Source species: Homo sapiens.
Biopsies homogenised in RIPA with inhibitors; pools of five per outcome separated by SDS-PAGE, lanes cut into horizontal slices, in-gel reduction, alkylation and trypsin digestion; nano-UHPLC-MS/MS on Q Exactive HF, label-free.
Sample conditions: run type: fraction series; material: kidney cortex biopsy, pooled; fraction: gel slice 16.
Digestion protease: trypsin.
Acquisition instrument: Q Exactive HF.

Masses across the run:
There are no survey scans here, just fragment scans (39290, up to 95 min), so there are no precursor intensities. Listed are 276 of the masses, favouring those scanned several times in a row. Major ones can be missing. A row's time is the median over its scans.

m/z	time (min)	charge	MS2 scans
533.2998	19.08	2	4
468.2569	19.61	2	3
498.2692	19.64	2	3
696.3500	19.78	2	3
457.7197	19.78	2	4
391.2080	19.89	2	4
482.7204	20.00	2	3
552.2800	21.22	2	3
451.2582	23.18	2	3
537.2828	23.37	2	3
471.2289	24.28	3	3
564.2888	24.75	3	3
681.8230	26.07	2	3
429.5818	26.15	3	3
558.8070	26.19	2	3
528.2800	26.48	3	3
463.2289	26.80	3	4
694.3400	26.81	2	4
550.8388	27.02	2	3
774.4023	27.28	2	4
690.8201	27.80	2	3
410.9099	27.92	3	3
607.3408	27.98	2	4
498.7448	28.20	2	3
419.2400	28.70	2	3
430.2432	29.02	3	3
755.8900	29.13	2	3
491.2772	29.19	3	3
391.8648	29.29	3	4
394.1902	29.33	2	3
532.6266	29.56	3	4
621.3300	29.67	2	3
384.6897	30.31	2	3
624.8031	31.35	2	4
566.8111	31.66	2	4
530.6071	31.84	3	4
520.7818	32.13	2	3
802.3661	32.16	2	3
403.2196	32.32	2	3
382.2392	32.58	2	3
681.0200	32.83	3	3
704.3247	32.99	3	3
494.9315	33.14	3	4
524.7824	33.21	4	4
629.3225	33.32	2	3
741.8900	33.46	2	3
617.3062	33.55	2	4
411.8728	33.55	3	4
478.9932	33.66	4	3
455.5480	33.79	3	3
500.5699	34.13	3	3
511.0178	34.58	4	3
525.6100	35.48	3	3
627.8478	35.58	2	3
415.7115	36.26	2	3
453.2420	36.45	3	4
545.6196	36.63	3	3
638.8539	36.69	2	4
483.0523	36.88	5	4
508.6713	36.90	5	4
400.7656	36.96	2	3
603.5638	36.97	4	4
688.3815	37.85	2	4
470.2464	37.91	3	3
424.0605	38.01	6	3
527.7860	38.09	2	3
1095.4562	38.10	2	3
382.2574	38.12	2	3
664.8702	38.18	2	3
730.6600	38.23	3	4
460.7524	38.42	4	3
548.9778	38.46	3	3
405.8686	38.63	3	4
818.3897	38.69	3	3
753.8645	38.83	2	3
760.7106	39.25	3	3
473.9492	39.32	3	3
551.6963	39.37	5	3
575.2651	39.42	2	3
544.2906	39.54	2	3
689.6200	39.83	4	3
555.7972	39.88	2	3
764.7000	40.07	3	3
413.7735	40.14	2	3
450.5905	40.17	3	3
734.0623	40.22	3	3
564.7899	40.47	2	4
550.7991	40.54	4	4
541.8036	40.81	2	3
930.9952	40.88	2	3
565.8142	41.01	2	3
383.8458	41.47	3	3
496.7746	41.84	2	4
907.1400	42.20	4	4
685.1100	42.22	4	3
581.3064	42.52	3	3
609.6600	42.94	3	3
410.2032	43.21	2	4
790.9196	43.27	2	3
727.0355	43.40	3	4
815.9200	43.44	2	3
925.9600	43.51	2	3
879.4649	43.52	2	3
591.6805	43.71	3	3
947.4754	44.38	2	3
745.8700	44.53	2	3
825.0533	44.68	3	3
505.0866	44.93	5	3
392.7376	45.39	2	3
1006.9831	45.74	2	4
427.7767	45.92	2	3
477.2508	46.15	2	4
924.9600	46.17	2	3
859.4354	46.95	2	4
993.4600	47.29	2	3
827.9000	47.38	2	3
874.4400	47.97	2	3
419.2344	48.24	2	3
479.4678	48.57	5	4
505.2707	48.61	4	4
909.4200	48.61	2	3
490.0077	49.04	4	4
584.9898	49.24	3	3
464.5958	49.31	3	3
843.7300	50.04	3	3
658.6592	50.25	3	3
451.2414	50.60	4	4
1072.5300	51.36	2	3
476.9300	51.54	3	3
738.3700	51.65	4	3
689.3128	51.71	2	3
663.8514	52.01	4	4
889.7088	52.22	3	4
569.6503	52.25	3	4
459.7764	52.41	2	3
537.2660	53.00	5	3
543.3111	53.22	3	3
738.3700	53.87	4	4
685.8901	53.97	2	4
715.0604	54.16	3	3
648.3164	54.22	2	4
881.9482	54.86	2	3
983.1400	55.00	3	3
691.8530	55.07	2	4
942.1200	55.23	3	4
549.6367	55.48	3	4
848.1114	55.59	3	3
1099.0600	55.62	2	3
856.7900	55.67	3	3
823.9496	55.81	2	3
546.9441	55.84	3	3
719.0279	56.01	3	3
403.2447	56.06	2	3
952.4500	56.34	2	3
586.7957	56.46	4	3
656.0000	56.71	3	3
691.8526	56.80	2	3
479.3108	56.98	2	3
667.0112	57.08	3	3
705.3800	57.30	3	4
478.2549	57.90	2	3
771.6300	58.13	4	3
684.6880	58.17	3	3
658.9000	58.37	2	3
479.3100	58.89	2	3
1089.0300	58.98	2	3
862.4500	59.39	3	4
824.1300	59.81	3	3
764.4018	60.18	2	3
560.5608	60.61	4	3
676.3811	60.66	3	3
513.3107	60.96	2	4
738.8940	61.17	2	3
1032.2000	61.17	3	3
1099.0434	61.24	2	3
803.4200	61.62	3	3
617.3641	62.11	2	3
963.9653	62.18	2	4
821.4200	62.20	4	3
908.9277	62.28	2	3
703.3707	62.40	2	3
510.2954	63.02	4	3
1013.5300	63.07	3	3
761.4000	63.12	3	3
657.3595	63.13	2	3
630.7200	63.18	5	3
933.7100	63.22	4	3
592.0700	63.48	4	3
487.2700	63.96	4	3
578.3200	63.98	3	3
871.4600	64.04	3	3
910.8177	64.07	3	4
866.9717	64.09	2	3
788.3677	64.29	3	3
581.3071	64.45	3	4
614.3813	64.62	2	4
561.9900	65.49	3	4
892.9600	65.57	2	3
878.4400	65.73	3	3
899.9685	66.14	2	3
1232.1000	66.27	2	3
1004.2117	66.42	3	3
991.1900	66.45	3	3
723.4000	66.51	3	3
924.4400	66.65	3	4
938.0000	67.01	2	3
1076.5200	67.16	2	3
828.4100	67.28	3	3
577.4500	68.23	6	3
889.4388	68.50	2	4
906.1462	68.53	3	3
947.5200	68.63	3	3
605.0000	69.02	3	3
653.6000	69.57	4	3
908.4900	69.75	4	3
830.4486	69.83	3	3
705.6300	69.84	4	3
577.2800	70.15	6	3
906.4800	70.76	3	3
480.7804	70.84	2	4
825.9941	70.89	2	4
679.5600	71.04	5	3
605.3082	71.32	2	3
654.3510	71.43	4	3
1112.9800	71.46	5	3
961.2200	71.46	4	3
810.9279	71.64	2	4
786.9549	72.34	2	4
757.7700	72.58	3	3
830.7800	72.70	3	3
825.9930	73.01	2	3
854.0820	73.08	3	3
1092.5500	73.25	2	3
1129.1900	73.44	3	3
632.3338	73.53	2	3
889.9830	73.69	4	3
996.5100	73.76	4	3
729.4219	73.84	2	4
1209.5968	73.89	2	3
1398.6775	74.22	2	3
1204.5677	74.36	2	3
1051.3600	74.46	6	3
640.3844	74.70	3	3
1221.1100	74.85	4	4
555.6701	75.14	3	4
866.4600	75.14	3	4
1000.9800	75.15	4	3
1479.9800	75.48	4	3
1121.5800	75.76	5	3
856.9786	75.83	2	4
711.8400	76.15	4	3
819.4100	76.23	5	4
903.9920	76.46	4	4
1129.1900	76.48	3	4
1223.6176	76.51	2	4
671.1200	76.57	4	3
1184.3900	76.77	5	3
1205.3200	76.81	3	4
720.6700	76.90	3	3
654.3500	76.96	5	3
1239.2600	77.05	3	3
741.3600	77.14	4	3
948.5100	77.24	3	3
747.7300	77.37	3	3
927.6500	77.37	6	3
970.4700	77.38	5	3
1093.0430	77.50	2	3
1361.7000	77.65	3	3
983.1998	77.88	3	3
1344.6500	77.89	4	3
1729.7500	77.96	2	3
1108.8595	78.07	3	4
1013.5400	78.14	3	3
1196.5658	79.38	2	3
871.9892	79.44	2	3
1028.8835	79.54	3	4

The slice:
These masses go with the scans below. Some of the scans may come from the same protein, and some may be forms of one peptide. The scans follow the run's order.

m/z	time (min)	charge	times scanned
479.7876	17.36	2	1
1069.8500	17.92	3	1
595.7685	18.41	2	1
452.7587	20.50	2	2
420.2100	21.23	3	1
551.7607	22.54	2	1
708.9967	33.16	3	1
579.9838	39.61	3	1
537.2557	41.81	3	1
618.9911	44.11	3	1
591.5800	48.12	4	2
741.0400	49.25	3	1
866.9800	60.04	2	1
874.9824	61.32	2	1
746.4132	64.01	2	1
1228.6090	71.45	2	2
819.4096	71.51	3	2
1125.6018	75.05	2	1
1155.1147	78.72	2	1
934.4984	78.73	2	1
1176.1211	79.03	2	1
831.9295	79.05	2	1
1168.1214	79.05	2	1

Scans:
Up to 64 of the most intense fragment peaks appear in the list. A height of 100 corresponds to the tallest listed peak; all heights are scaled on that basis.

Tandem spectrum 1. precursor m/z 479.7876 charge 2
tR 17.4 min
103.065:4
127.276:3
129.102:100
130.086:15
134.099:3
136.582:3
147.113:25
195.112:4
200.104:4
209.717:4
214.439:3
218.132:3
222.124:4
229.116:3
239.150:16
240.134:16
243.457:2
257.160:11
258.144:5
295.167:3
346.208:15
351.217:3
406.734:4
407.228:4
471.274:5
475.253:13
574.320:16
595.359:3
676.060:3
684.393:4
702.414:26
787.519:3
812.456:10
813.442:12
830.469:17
Annotation: 147.113 y1, 346.208 y3, 475.253 y4, 574.320 y5, 702.414 y6, 830.469 y7, 257.160 b2, 812.456 b7, 406.734 b7++, 129.102 y1-H2O, 130.086 y1-NH3, 258.144 y2-NH3, 813.442 y7-NH3, 407.228 y7-NH3++, 239.150 b2-H2O, 240.134 b2-NH3, 595.359 b5-H2O, 471.274 parent-NH3++, 200.104 int. AQ, 229.116 int. VE
Sequences that fit:
1. KQKVEAQK, 0.99
Source protein: Outer mitochondrial transmembrane helix translocase (ATAD1, Q8NBU5)

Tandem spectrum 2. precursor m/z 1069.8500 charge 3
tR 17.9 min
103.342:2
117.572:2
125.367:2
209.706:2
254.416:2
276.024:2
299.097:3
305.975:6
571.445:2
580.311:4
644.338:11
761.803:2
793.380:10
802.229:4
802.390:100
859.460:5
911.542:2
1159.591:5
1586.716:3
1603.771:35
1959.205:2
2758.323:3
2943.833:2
Annotation: no assignments
Sequences that fit: unassigned

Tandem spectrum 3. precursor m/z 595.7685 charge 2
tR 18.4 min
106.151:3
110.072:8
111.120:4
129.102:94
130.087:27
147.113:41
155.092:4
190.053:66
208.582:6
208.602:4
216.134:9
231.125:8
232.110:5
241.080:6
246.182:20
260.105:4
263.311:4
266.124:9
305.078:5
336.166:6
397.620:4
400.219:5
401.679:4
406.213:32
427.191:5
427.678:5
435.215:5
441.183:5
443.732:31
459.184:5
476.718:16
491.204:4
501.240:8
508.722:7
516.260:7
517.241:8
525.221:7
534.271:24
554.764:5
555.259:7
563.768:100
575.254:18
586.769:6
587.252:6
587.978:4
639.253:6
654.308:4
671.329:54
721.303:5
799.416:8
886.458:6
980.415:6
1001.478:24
Annotation: 147.113 y1, 246.182 y2, 406.213 y3, 534.271 y4, 671.329 y5, 336.166 y5++, 799.416 y6, 400.219 y6++, 886.458 y7, 443.732 y7++, 1001.478 y8, 501.240 y8++, 190.053 b1, 305.078 b2, 129.102 y1-H2O, 130.087 y1-NH3, 516.260 y4-H2O, 517.241 y4-NH3, 654.308 y5-NH3, 435.215 y7-NH3++, 241.080 b2-CH4SO, 639.253 b5-H2O, 563.768 parent-CH4SO++, 586.769 parent-H2O++, 587.252 parent-NH3++, 216.134 int. SK, 232.110 int. C[Carbamidomethyl]V-CO, 260.105 int. C[Carbamidomethyl]V, 266.124 int. HQ, 525.221 int. HQC[Carbamidomethyl]V, 110.072 immonium H
Sequences that fit:
1. [Acetyl]-M[Oxidation]DSKHQC[Carbamidomethyl]VK, 0.99
Source protein: Aldo-keto reductase family 1 member C3 (AKR1C3, P42330)

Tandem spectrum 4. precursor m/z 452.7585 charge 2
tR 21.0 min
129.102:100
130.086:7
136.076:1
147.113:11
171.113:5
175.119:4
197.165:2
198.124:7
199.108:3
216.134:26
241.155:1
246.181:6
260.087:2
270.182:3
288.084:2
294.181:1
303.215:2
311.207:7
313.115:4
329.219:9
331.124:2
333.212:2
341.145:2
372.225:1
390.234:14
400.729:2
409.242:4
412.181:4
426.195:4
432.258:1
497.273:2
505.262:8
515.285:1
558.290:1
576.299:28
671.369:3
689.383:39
Annotation: 147.113 y1, 246.181 y2, 333.212 y3, 390.234 y4, 505.262 y5, 576.299 y6, 689.383 y7, 409.242 y8++, 216.134 b2, 329.219 b3, 515.285 b5, 129.102 y1-H2O, 130.086 y1-NH3, 372.225 y4-H2O, 558.290 y6-H2O, 671.369 y7-H2O, 400.729 y8-NH3++, 198.124 b2-H2O, 199.108 b2-NH3, 311.207 b3-H2O, 497.273 b5-H2O, 260.087 int. DGS, 331.124 int. ADGS
Sequences that fit:
1. SKIADGSVK, 0.99
Source protein: Aldo-keto reductase family 1 member C3 (AKR1C3, P42330) (or a close relative)

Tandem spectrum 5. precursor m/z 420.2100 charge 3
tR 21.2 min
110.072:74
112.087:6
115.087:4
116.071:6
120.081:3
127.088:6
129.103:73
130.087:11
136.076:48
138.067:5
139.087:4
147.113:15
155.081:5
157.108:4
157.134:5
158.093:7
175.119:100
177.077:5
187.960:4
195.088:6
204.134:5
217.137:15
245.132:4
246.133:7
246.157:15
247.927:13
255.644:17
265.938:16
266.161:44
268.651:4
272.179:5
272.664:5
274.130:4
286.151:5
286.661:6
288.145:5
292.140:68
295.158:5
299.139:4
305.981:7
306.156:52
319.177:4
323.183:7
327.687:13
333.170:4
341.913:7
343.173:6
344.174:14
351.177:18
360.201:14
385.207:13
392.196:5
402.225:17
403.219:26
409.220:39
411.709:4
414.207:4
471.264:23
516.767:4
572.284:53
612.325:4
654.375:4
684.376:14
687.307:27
Annotation: 175.119 y1, 246.157 y2, 409.220 y3, 572.284 y4, 687.307 y5, 306.156 y7+++, 286.151 b2, 343.173 b3, 471.264 b4, 286.661 b5++, 344.174 b6++, 157.108 y1-H2O, 158.093 y1-NH3, 392.196 y3-NH3, 414.207 parent-H2O+++, 112.087 immonium R-NH3, 136.076 immonium Y
Sequences that fit:
1. REGKTDYYAR, 0.99
Source protein: Large ribosomal subunit protein uL18 (RPL5, P46777)

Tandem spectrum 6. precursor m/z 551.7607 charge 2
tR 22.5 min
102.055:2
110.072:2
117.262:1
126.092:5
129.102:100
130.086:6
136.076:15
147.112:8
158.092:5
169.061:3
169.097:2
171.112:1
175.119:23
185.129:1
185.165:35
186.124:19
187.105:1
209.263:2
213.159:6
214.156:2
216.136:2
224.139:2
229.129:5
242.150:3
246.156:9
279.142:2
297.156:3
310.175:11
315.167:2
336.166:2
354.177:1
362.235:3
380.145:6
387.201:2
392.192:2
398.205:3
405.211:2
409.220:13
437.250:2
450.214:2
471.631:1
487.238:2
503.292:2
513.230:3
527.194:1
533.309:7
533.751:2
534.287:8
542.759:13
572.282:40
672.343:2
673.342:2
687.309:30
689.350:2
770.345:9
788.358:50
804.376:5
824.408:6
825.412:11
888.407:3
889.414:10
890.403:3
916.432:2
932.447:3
Relative to scan 5, the neutral mass is about 156.10 Da lighter. The peaks in common include scan 5's y1, y2, y3, y4 and y5. Shifted by that mass: that scan's b4 to 315.167 (b3 here).
Annotation: 175.119 y1, 246.156 y2, 409.220 y3, 572.282 y4, 687.309 y5, 788.358 y6, 487.238 y8++, 315.167 b3, 158.092 y1-NH3, 229.129 y2-NH3, 392.192 y3-NH3, 770.345 y6-H2O, 450.214 y7-NH3++, 169.061 b2-H2O, 297.156 b3-H2O, 398.205 b4-H2O, 513.230 b5-H2O, 102.055 a1, 542.759 parent-H2O++, 186.124 int. GK, 380.145 int. TDY, 136.076 immonium Y
Sequences that fit:
1. EGKTDYYAR, 0.99
Source protein: Large ribosomal subunit protein uL18 (RPL5, P46777)

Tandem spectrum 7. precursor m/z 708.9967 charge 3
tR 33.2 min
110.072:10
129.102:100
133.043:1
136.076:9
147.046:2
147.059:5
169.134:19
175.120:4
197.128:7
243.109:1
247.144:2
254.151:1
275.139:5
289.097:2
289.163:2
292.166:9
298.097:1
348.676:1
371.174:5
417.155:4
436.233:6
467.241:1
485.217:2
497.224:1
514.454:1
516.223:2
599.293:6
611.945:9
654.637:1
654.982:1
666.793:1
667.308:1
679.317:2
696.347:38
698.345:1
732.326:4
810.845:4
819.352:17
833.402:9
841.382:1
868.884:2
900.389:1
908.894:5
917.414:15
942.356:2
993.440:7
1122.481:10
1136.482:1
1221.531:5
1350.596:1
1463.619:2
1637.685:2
Annotation: 175.120 y1, 289.163 y2, 436.233 y3, 599.293 y4, 696.347 y5, 348.676 y5++, 833.402 y6, 993.440 y7, 497.224 y7++, 1122.481 y8, 1221.531 y9, 732.326 y11++, 1637.685 y12, 819.352 y12++, 868.884 y13++, 917.414 y14++, 611.945 y14+++, 292.166 b2, 679.317 y5-NH3, 666.793 y10-NH3++, 810.845 y12-NH3++, 908.894 y14-NH3++, 275.139 b2-NH3, 169.134 int. PV-CO, 197.128 int. PV, 243.109 int. NQ, 289.097 int. C[Propionamide]N, 298.097 int. C[Carbamidomethyl]H, 371.174 int. PVC[Propionamide], 417.155 int. C[Propionamide]NQ, 485.217 int. PVC[Propionamide]N, 516.223 int. VC[Propionamide]NQ, 110.072 immonium H, 133.043 immonium C(cam), 136.076 immonium Y
Sequences that fit:
1. YKPVC[Propionamide]NQVEC[Carbamidomethyl]HPYFNR, 0.90
Source protein: Aldo-keto reductase family 1 member C3 (AKR1C3, P42330)

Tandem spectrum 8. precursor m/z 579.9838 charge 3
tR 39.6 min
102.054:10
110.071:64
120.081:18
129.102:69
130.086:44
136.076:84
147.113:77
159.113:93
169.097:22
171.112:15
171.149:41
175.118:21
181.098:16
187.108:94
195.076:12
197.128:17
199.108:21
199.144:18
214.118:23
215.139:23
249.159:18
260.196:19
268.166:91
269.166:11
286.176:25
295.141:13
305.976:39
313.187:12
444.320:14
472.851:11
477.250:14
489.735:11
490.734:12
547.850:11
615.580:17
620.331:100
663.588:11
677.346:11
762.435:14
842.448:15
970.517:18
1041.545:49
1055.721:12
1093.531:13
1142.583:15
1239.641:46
Annotation: 147.113 y1, 260.196 y2, 444.320 y4, 842.448 y7, 970.517 y8, 1041.545 y9, 1142.583 y10, 1239.641 y11, 620.331 y11++, 677.346 y12++, 187.108 b2, 286.176 b3, 129.102 y1-H2O, 130.086 y1-NH3, 477.250 y8-NH3++, 169.097 b2-H2O, 268.166 b3-H2O, 159.113 a2, 171.112 int. PT-CO, 171.149 int. VV-CO, 181.098 int. PT-H2O, 199.108 int. PT, 199.144 int. VV, 214.118 int. VN, 313.187 int. VVN, 110.071 immonium H
Sequences that fit:
1. VSVVNPTAQC[Carbamidomethyl]THALLK, 0.99
Source protein: Glypican-4 (GPC4, O75487)

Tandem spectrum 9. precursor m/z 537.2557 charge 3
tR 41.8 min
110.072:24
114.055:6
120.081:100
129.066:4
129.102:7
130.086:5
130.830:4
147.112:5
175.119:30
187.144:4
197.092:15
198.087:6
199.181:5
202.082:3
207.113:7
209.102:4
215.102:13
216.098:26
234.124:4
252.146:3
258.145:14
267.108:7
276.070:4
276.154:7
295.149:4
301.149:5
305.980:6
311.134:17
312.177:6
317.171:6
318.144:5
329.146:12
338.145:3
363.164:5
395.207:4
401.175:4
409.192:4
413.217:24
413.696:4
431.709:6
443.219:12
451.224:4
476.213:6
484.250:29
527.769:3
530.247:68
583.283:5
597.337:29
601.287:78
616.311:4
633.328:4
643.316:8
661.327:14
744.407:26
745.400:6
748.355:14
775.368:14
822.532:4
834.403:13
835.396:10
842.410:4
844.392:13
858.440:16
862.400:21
Annotation: 175.119 y1, 312.177 y2, 443.219 y3, 530.247 y4, 601.287 y5, 301.149 y5++, 748.355 y6, 835.396 y7, 401.175 b3, 661.327 b5, 775.368 b6, 862.400 b7, 431.709 b7++, 295.149 y2-NH3, 583.283 y5-H2O, 409.192 y7-H2O++, 643.316 b5-H2O, 844.392 b7-H2O, 202.082 int. NS, 110.072 immonium H, 120.081 immonium F
Sequences that fit:
1. EDRFLNSFASMHR, 0.99
Source protein: NADH dehydrogenase [ubiquinone] 1 alpha subcomplex subunit 9, mitochondrial (NDUFA9, Q16795)

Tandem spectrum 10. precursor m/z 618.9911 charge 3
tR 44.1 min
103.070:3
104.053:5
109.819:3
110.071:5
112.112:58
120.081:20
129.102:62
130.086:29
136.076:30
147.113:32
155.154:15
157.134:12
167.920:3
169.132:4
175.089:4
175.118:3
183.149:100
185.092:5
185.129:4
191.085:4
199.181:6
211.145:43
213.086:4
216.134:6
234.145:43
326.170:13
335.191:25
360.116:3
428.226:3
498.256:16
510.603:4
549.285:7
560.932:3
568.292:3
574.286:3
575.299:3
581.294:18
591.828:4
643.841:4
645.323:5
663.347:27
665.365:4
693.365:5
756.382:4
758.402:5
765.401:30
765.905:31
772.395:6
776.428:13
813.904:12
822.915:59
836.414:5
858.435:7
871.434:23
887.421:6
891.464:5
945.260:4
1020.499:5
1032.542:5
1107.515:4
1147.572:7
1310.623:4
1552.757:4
Annotation: 147.113 y1, 234.145 y2, 335.191 y3, 498.256 y4, 645.323 y5, 758.402 y6, 643.841 y10++, 765.401 y13++, 510.603 y13+++, 822.915 y14++, 858.435 y15++, 211.145 b2, 326.170 b3, 549.285 b10++, 129.102 y1-H2O, 130.086 y1-NH3, 216.134 y2-H2O, 813.904 y14-H2O++, 112.112 a1, 183.149 a2, 120.081 immonium F, 136.076 immonium Y, 765.905 y13++ M+1
Sequences that fit:
1. [Delta:H(2)C(2)]-IADGSVKREDIFYTSK, 0.80
Source protein: Aldo-keto reductase family 1 member C3 (AKR1C3, P42330) (or a close relative), if the peptide is right

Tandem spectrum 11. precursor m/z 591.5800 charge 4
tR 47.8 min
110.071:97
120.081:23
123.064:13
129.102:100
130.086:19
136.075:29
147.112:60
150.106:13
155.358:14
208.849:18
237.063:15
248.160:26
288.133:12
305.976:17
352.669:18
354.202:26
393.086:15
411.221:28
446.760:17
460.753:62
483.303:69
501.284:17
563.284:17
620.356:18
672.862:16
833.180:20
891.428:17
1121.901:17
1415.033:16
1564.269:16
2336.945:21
Annotation: 147.112 y1, 248.160 y2, 563.284 y4, 891.428 y7, 672.862 y11++, 483.303 b4, 620.356 b5, 354.202 b6++, 411.221 b7++, 460.753 b8++, 129.102 y1-H2O, 130.086 y1-NH3, 501.284 b9-H2O++, 110.071 immonium H
Sequences that fit:
1. RVVQHSNVVINLIGRDWETK, 0.99
Source protein: NADH dehydrogenase [ubiquinone] 1 alpha subcomplex subunit 9, mitochondrial (NDUFA9, Q16795)

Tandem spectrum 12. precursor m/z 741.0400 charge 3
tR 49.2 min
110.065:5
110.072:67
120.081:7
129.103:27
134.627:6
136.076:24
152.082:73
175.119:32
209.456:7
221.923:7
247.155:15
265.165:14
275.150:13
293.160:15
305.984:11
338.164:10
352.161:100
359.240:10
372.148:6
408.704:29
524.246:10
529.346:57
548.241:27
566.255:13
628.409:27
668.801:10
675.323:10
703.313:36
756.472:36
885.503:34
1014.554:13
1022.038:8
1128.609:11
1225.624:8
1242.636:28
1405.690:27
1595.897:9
Annotation: 175.119 y1, 359.240 y3, 529.346 y5, 628.409 y6, 756.472 y7, 885.503 y8, 1014.554 y9, 1128.609 y10, 1242.636 y11, 1405.690 y12, 293.160 b2, 566.255 b5, 703.313 b6, 352.161 b6++, 408.704 b7++, 668.801 b11++, 1225.624 y11-NH3, 275.150 b2-H2O, 548.241 b5-H2O, 152.082 a1, 265.165 a2, 675.323 a6, 110.072 immonium H, 136.076 immonium Y
Sequences that fit:
1. [Acetyl]-HIDSAHLYNNEEQVGLAIR, 0.90
Source protein: Aldo-keto reductase family 1 member C3 (AKR1C3, P42330) (or a close relative)

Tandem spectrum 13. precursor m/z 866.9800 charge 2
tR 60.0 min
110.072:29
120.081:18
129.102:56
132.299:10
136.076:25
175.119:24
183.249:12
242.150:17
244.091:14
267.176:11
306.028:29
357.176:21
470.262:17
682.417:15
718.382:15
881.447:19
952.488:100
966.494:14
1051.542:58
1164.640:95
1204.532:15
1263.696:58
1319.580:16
Annotation: 175.119 y1, 718.382 y7, 881.447 y8, 952.488 y9, 1051.542 y10, 1164.640 y11, 1263.696 y12, 242.150 b2, 357.176 b3, 470.262 b4, 682.417 b6, 136.076 immonium Y
Sequences that fit:
1. [Delta:H(2)C(2)]-SKDIVLVAYSALGSQR, 0.75
Source protein: Aldo-keto reductase family 1 member C3 (AKR1C3, P42330) (or a close relative), if the peptide is right

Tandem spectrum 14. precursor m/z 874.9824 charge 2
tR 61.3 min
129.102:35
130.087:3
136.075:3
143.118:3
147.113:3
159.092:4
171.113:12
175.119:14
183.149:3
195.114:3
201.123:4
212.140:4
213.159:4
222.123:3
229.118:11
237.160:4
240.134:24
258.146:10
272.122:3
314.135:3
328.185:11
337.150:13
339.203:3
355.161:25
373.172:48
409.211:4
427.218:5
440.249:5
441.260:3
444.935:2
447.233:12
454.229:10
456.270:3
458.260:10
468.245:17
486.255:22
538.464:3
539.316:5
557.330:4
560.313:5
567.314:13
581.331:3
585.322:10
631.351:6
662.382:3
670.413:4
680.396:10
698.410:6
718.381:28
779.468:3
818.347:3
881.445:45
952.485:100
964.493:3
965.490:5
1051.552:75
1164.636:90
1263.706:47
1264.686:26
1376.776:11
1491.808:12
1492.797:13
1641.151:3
Annotation: 175.119 y1, 447.233 y4, 560.313 y5, 631.351 y6, 718.381 y7, 881.445 y8, 952.485 y9, 1051.552 y10, 1164.636 y11, 1263.706 y12, 1376.776 y13, 1491.808 y14, 258.146 b2, 373.172 b3, 486.255 b4, 585.322 b5, 698.410 b6, 240.134 b2-H2O, 355.161 b3-H2O, 468.245 b4-H2O, 567.314 b5-H2O, 680.396 b6-H2O, 779.468 b7-H2O, 458.260 a4, 557.330 a5, 670.413 a6, 143.118 int. VA-CO, 171.113 int. VA, 201.123 int. DI-CO, 213.159 int. IV, 229.118 int. DI, 328.185 int. DIV, 136.075 immonium Y
Sequences that fit:
1. [Acetyl]-SKDIVLVAYSALGSQR, 0.75
2. SK[Acetyl]DIVLVAYSALGSQR, 0.15
Source protein: Aldo-keto reductase family 1 member C3 (AKR1C3, P42330) (or a close relative)

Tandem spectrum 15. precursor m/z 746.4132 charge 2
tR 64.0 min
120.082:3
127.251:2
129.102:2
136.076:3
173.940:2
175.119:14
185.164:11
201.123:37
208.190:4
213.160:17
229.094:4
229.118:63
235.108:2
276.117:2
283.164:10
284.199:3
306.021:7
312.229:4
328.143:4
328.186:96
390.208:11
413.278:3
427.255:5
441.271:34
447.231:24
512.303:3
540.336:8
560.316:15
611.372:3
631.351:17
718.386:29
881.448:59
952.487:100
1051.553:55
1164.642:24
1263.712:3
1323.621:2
Annotation: 175.119 y1, 390.208 y3, 447.231 y4, 560.316 y5, 631.351 y6, 718.386 y7, 881.448 y8, 952.487 y9, 1051.553 y10, 1164.642 y11, 1263.712 y12, 229.118 b2, 328.186 b3, 441.271 b4, 540.336 b5, 611.372 b6, 201.123 a2, 413.278 a4, 185.164 int. IV-CO, 213.160 int. IV, 235.108 int. AY, 284.199 int. LVA, 312.229 int. VLV, 136.076 immonium Y
Sequences that fit:
1. DIVLVAYSALGSQR, 0.99
Source protein: Aldo-keto reductase family 1 member C3 (AKR1C3, P42330) (or a close relative)

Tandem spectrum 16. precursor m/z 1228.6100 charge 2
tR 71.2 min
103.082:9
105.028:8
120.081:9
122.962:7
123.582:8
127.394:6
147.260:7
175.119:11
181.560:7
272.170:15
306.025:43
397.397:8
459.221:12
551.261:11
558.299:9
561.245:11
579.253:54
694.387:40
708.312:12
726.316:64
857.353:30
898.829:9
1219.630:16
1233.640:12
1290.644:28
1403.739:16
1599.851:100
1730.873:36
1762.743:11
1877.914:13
Annotation: 175.119 y1, 272.170 y2, 694.387 y6, 1233.640 y11, 1290.644 y12, 1403.739 y13, 1599.851 y15, 1730.873 y16, 579.253 b5, 726.316 b6, 857.353 b7, 561.245 b5-H2O, 708.312 b6-H2O, 120.081 immonium F
Sequences that fit:
1. [Acetyl]-LNDGHFMPVLGFGTYAPPEVPR, 0.40
Source protein: Aldo-keto reductase family 1 member C3 (AKR1C3, P42330) (or a close relative), if the peptide is right

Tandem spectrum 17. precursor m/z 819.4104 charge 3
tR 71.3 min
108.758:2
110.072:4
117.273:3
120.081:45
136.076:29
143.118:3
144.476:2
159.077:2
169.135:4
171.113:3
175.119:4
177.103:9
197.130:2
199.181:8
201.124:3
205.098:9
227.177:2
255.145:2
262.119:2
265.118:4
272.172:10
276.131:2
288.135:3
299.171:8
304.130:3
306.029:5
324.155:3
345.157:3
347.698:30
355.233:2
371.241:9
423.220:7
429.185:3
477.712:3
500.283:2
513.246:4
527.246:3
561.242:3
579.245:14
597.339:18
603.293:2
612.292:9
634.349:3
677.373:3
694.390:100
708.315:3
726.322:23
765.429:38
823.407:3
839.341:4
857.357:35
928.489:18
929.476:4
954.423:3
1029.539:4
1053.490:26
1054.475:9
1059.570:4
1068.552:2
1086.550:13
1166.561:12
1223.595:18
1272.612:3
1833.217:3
Annotation: 175.119 y1, 272.172 y2, 371.241 y3, 500.283 y4, 597.339 y5, 299.171 y5++, 694.390 y6, 347.698 y6++, 765.429 y7, 928.489 y8, 1029.539 y9, 1086.550 y10, 579.245 b5, 726.322 b6, 857.357 b7, 429.185 b7++, 954.423 b8, 477.712 b8++, 1053.490 b9, 527.246 b9++, 1166.561 b10, 1223.595 b11, 612.292 b11++, 255.145 y2-NH3, 677.373 y6-NH3, 1068.552 y10-H2O, 561.242 b5-H2O, 708.315 b6-H2O, 839.341 b7-H2O, 603.293 b11-H2O++, 143.118 int. LG-CO, 159.077 int. GT, 169.135 int. PV-CO, 171.113 int. LG, 177.103 int. GF-CO, 197.130 int. PV, 205.098 int. GF, 262.119 int. GFG, 265.118 int. TY, 324.155 int. PPE, 110.072 immonium H, 120.081 immonium F, 136.076 immonium Y
Sequences that fit:
1. [Acetyl]-LNDGHFMPVLGFGTYAPPEVPR, 0.85
Source protein: Aldo-keto reductase family 1 member C3 (AKR1C3, P42330) (or a close relative)

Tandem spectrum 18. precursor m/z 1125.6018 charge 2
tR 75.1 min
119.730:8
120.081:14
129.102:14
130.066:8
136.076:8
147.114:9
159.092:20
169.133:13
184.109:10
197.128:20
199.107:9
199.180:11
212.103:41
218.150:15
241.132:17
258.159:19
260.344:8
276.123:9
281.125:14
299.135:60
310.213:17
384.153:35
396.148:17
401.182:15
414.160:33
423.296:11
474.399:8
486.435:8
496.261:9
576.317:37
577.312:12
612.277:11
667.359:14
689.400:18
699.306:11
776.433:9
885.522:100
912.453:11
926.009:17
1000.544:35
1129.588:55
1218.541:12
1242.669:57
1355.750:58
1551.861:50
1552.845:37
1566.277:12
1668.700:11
Annotation: 147.114 y1, 218.150 y2, 576.317 y5, 689.400 y6, 885.522 y8, 1000.544 y9, 1129.588 y10, 1242.669 y11, 1355.750 y12, 1551.861 y14, 776.433 y14++, 401.182 b3, 612.277 b5, 699.306 b6, 129.102 y1-H2O, 258.159 a2, 169.133 int. PV-CO, 184.109 int. PN-CO, 197.128 int. PV, 212.103 int. PN, 281.125 int. PNS-H2O, 299.135 int. PNS, 310.213 int. PVL, 414.160 int. DPNS, 423.296 int. PVLL, 159.092 immonium W
Sequences that fit:
1. WVDPNSPVLLEDPVLC[Propionamide]ALAK, 0.70
Source protein: Aldo-keto reductase family 1 member C3 (AKR1C3, P42330) (or a close relative), if the peptide is right

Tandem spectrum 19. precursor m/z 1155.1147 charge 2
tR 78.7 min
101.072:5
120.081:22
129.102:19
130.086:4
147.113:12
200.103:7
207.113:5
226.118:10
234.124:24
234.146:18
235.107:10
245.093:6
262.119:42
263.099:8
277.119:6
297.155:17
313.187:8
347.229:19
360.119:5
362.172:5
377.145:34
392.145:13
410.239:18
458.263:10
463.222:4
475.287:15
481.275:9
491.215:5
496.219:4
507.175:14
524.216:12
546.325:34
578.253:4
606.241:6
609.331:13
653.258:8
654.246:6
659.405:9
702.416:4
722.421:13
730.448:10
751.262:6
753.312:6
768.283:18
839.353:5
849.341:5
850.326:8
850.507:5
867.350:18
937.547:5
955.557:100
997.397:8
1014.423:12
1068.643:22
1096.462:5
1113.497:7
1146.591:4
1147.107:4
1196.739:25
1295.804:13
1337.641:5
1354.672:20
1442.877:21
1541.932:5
Annotation: 147.113 y1, 234.146 y2, 347.229 y3, 475.287 y4, 546.325 y5, 659.405 y6, 730.448 y7, 955.557 y9, 1068.643 y10, 1196.739 y11, 1295.804 y12, 1442.877 y13, 1541.932 y14, 262.119 b2, 377.145 b3, 524.216 b4, 653.258 b5, 768.283 b6, 867.350 b7, 1014.423 b8, 1113.497 b9, 1354.672 b11, 129.102 y1-H2O, 130.086 y1-NH3, 458.263 y4-NH3, 937.547 y9-H2O, 245.093 b2-NH3, 360.119 b3-NH3, 751.262 b6-NH3, 849.341 b7-H2O, 850.326 b7-NH3, 997.397 b8-NH3, 1096.462 b9-NH3, 1337.641 b11-NH3, 234.124 a2, 496.219 a4, 839.353 a7, 1146.591 parent-NH3++, 200.103 int. QA, 226.118 int. PQ, 277.119 int. FE, 297.155 int. PQA, 313.187 int. QAI, 362.172 int. DVF, 392.145 int. DFE, 410.239 int. IPQA, 481.275 int. PQAIA, 491.215 int. FEDV, 507.175 int. DFED, 609.331 int. PQAIAQ, 101.072 immonium Q, 120.081 immonium F
Sequences that fit:
1. NFDFEDVFVKIPQAIAQLSK, 0.99
Source protein: NADH dehydrogenase [ubiquinone] 1 alpha subcomplex subunit 9, mitochondrial (NDUFA9, Q16795)

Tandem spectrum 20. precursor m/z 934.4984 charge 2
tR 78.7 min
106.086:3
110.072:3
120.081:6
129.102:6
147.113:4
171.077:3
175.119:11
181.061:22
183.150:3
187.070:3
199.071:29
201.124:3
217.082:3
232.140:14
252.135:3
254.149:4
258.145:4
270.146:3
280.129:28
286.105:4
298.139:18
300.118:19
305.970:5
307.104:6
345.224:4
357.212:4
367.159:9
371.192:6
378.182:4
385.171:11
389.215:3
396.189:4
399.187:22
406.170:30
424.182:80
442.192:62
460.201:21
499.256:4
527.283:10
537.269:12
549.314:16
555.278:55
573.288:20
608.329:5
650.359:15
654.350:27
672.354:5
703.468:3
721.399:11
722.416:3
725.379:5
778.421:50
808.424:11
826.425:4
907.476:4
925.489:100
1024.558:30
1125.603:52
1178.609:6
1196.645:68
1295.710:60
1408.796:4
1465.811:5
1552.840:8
Annotation: 175.119 y1, 232.140 y2, 345.224 y3, 549.314 y5, 650.359 y6, 721.399 y7, 778.421 y8, 925.489 y9, 1024.558 y10, 1125.603 y11, 1196.645 y12, 1295.710 y13, 1408.796 y14, 1465.811 y15, 1552.840 y16, 217.082 b2, 460.201 b5, 573.288 b6, 672.354 b7, 907.476 y9-H2O, 199.071 b2-H2O, 298.139 b3-H2O, 385.171 b4-H2O, 442.192 b5-H2O, 555.278 b6-H2O, 654.350 b7-H2O, 725.379 b8-H2O, 826.425 b9-H2O, 201.124 int. TV, 258.145 int. SGI, 357.212 int. VSGI, 120.081 immonium F
Sequences that fit:
1. [Acetyl]-SSVSGIVATVFGATGFLGR, 0.65
Source protein: NADH dehydrogenase [ubiquinone] 1 alpha subcomplex subunit 9, mitochondrial (NDUFA9, Q16795), if the peptide is right

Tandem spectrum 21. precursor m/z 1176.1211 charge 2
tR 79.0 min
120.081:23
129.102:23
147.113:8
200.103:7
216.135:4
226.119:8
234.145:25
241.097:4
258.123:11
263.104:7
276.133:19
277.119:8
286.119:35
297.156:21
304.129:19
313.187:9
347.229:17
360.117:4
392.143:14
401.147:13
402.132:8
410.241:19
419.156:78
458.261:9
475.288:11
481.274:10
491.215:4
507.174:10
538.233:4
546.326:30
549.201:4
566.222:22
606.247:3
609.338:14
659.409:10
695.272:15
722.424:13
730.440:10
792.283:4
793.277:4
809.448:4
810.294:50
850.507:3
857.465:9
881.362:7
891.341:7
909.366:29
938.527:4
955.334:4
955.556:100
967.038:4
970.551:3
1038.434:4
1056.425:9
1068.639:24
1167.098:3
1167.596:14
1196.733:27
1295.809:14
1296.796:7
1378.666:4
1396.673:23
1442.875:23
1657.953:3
Against scan 19, the neutral mass is about 42.01 Da heavier. Recurring here: that scan's y5, y6, y7, y9, y10, y11, y12 and y13. Moved by the same mass: that scan's b2 to 304.129, b3 to 419.156, b4 to 566.222, b5 to 695.272, b6 to 810.294.
Annotation: 147.113 y1, 234.145 y2, 347.229 y3, 475.288 y4, 546.326 y5, 659.409 y6, 730.440 y7, 955.556 y9, 1068.639 y10, 1196.733 y11, 1295.809 y12, 1442.875 y13, 967.038 y17++, 304.129 b2, 419.156 b3, 566.222 b4, 695.272 b5, 810.294 b6, 909.366 b7, 1056.425 b8, 1396.673 b11, 129.102 y1-H2O, 216.135 y2-H2O, 458.261 y4-NH3, 938.527 y9-NH3, 286.119 b2-H2O, 401.147 b3-H2O, 402.132 b3-NH3, 549.201 b4-NH3, 792.283 b6-H2O, 793.277 b6-NH3, 891.341 b7-H2O, 1378.666 b11-H2O, 276.133 a2, 538.233 a4, 881.362 a7, 1167.098 parent-H2O++, 1167.596 parent-NH3++, 200.103 int. QA, 226.119 int. PQ, 263.104 int. FD, 277.119 int. FE, 297.156 int. PQA, 313.187 int. QAI, 392.143 int. DFE, 410.241 int. IPQA, 481.274 int. PQAIA, 491.215 int. FEDV, 507.174 int. DFED, 609.338 int. PQAIAQ, 120.081 immonium F
Sequences that fit:
1. [Acetyl]-NFDFEDVFVKIPQAIAQLSK, 0.85
Source protein: NADH dehydrogenase [ubiquinone] 1 alpha subcomplex subunit 9, mitochondrial (NDUFA9, Q16795)

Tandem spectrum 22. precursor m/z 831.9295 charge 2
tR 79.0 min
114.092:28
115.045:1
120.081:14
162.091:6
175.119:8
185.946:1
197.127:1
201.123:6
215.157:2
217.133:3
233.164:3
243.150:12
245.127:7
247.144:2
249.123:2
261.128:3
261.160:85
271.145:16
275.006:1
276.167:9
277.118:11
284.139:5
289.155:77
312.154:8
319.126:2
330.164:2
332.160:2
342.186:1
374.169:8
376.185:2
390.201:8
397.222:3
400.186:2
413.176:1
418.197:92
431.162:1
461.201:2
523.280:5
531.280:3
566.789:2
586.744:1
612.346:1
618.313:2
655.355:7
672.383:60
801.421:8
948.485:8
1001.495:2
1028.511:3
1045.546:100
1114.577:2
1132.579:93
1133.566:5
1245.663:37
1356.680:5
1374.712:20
Annotation: 175.119 y1, 276.167 y2, 672.383 y5, 801.421 y6, 948.485 y7, 1045.546 y8, 523.280 y8++, 1132.579 y9, 566.789 y9++, 1245.663 y10, 1374.712 y11, 289.155 b2, 418.197 b3, 531.280 b4, 618.313 b5, 655.355 y5-NH3, 1028.511 y8-NH3, 1114.577 y9-H2O, 271.145 b2-H2O, 400.186 b3-H2O, 114.092 a1, 261.160 a2, 390.201 a3, 201.123 int. IS, 217.133 int. PF-CO, 245.127 int. PF, 249.123 int. FE-CO, 277.118 int. FE, 284.139 int. PW, 312.154 int. EIS-H2O, 330.164 int. EIS, 332.160 int. SPF, 374.169 int. PFE, 397.222 int. PWI, 461.201 int. SPFE, 120.081 immonium F
Sequences that fit:
1. [Acetyl]-VFEISPFEPWITR, 0.70
Source protein: NADH dehydrogenase [ubiquinone] 1 alpha subcomplex subunit 9, mitochondrial (NDUFA9, Q16795), if the peptide is right

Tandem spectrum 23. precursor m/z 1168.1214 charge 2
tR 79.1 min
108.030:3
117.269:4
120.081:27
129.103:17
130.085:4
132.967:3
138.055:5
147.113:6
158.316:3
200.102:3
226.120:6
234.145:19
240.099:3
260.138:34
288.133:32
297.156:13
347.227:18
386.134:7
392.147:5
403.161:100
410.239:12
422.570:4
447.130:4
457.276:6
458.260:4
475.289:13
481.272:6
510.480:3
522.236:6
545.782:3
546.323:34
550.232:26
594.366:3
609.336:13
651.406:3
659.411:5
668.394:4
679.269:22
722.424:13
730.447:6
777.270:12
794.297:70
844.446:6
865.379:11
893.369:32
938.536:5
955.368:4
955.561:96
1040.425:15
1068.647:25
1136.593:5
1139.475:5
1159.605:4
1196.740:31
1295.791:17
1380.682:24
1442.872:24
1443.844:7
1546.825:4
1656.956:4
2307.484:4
Relative to scan 19, the neutral mass is about 26.01 Da heavier. Recurring here: that scan's y5, y6, y7, y9, y10, y11, y12 and y13. Shifted by that mass: scan 19's b2 to 288.133, b3 to 403.161, b4 to 550.232, b5 to 679.269, b6 to 794.297.
Annotation: 147.113 y1, 234.145 y2, 347.227 y3, 475.289 y4, 546.323 y5, 659.411 y6, 730.447 y7, 955.561 y9, 1068.647 y10, 1196.740 y11, 1295.791 y12, 1442.872 y13, 1656.956 y15, 288.133 b2, 403.161 b3, 550.232 b4, 679.269 b5, 794.297 b6, 893.369 b7, 1040.425 b8, 1380.682 b11, 129.103 y1-H2O, 130.085 y1-NH3, 457.276 y4-H2O, 458.260 y4-NH3, 938.536 y9-NH3, 386.134 b3-NH3, 777.270 b6-NH3, 260.138 a2, 522.236 a4, 1159.605 parent-NH3++, 200.102 int. QA, 226.120 int. PQ, 297.156 int. PQA, 392.147 int. DFE, 410.239 int. IPQA, 609.336 int. PQAIAQ, 120.081 immonium F
Sequences that fit:
1. [Delta:H(2)C(2)]-NFDFEDVFVKIPQAIAQLSK, 0.90
Source protein: NADH dehydrogenase [ubiquinone] 1 alpha subcomplex subunit 9, mitochondrial (NDUFA9, Q16795)

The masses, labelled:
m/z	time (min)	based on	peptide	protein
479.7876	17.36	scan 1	KQKVEAQK	ATAD1
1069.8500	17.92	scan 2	unknown	-
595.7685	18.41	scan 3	[Acetyl]-M[Oxidation]DSKHQC[Carbamidomethyl]VK	AKR1C3
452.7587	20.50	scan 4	SKIADGSVK	AKR1C3 (or a close relative)
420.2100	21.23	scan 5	REGKTDYYAR	RPL5
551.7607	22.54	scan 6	EGKTDYYAR	RPL5
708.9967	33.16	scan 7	YKPVC[Propionamide]NQVEC[Carbamidomethyl]HPYFNR	AKR1C3
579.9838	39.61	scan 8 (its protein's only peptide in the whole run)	VSVVNPTAQC[Carbamidomethyl]THALLK	GPC4 (rests on one peptide)
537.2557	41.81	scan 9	EDRFLNSFASMHR	NDUFA9
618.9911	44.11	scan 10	[Delta:H(2)C(2)]-IADGSVKREDIFYTSK (uncertain)	AKR1C3 (or a close relative), if the peptide is right
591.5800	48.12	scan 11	RVVQHSNVVINLIGRDWETK	NDUFA9
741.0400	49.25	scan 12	[Acetyl]-HIDSAHLYNNEEQVGLAIR	AKR1C3 (or a close relative)
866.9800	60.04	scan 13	[Delta:H(2)C(2)]-SKDIVLVAYSALGSQR (uncertain)	AKR1C3 (or a close relative), if the peptide is right
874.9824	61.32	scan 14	[Acetyl]-SKDIVLVAYSALGSQR (site uncertain)	AKR1C3 (or a close relative)
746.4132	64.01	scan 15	DIVLVAYSALGSQR	AKR1C3 (or a close relative)
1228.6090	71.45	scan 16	[Acetyl]-LNDGHFMPVLGFGTYAPPEVPR (only a guess)	AKR1C3 (or a close relative), if the peptide is right
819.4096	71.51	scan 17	[Acetyl]-LNDGHFMPVLGFGTYAPPEVPR	AKR1C3 (or a close relative)
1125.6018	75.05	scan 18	WVDPNSPVLLEDPVLC[Propionamide]ALAK (uncertain)	AKR1C3 (or a close relative), if the peptide is right
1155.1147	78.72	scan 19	NFDFEDVFVKIPQAIAQLSK	NDUFA9
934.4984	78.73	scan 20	[Acetyl]-SSVSGIVATVFGATGFLGR (uncertain)	NDUFA9, if the peptide is right
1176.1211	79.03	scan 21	[Acetyl]-NFDFEDVFVKIPQAIAQLSK	NDUFA9
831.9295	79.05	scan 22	[Acetyl]-VFEISPFEPWITR (uncertain)	NDUFA9, if the peptide is right
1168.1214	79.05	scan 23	[Delta:H(2)C(2)]-NFDFEDVFVKIPQAIAQLSK	NDUFA9

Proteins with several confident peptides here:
- Scans 3, 4, 7, 12, 14, 15 and 17: 7 peptides of Aldo-keto reductase family 1 member C3 (AKR1C3, P42330). These scans cover residues 1-31, 48-75, 184-199 and 208-223 of its 323 residues. 5 of the peptides could also come from a close relative. Scans 10, 13, 16 and 18 may belong here too.
- Scans 5 and 6: 2 peptides of Large ribosomal subunit protein uL18 (RPL5, P46777). These scans cover residues 24-33 of its 297 residues.
- Scans 9, 11, 19, 21 and 23: 3 peptides of NADH dehydrogenase [ubiquinone] 1 alpha subcomplex subunit 9, mitochondrial (NDUFA9, Q16795). These scans cover residues 118-157 and 210-222 of its 377 residues. Scans 20 and 22 may belong here too.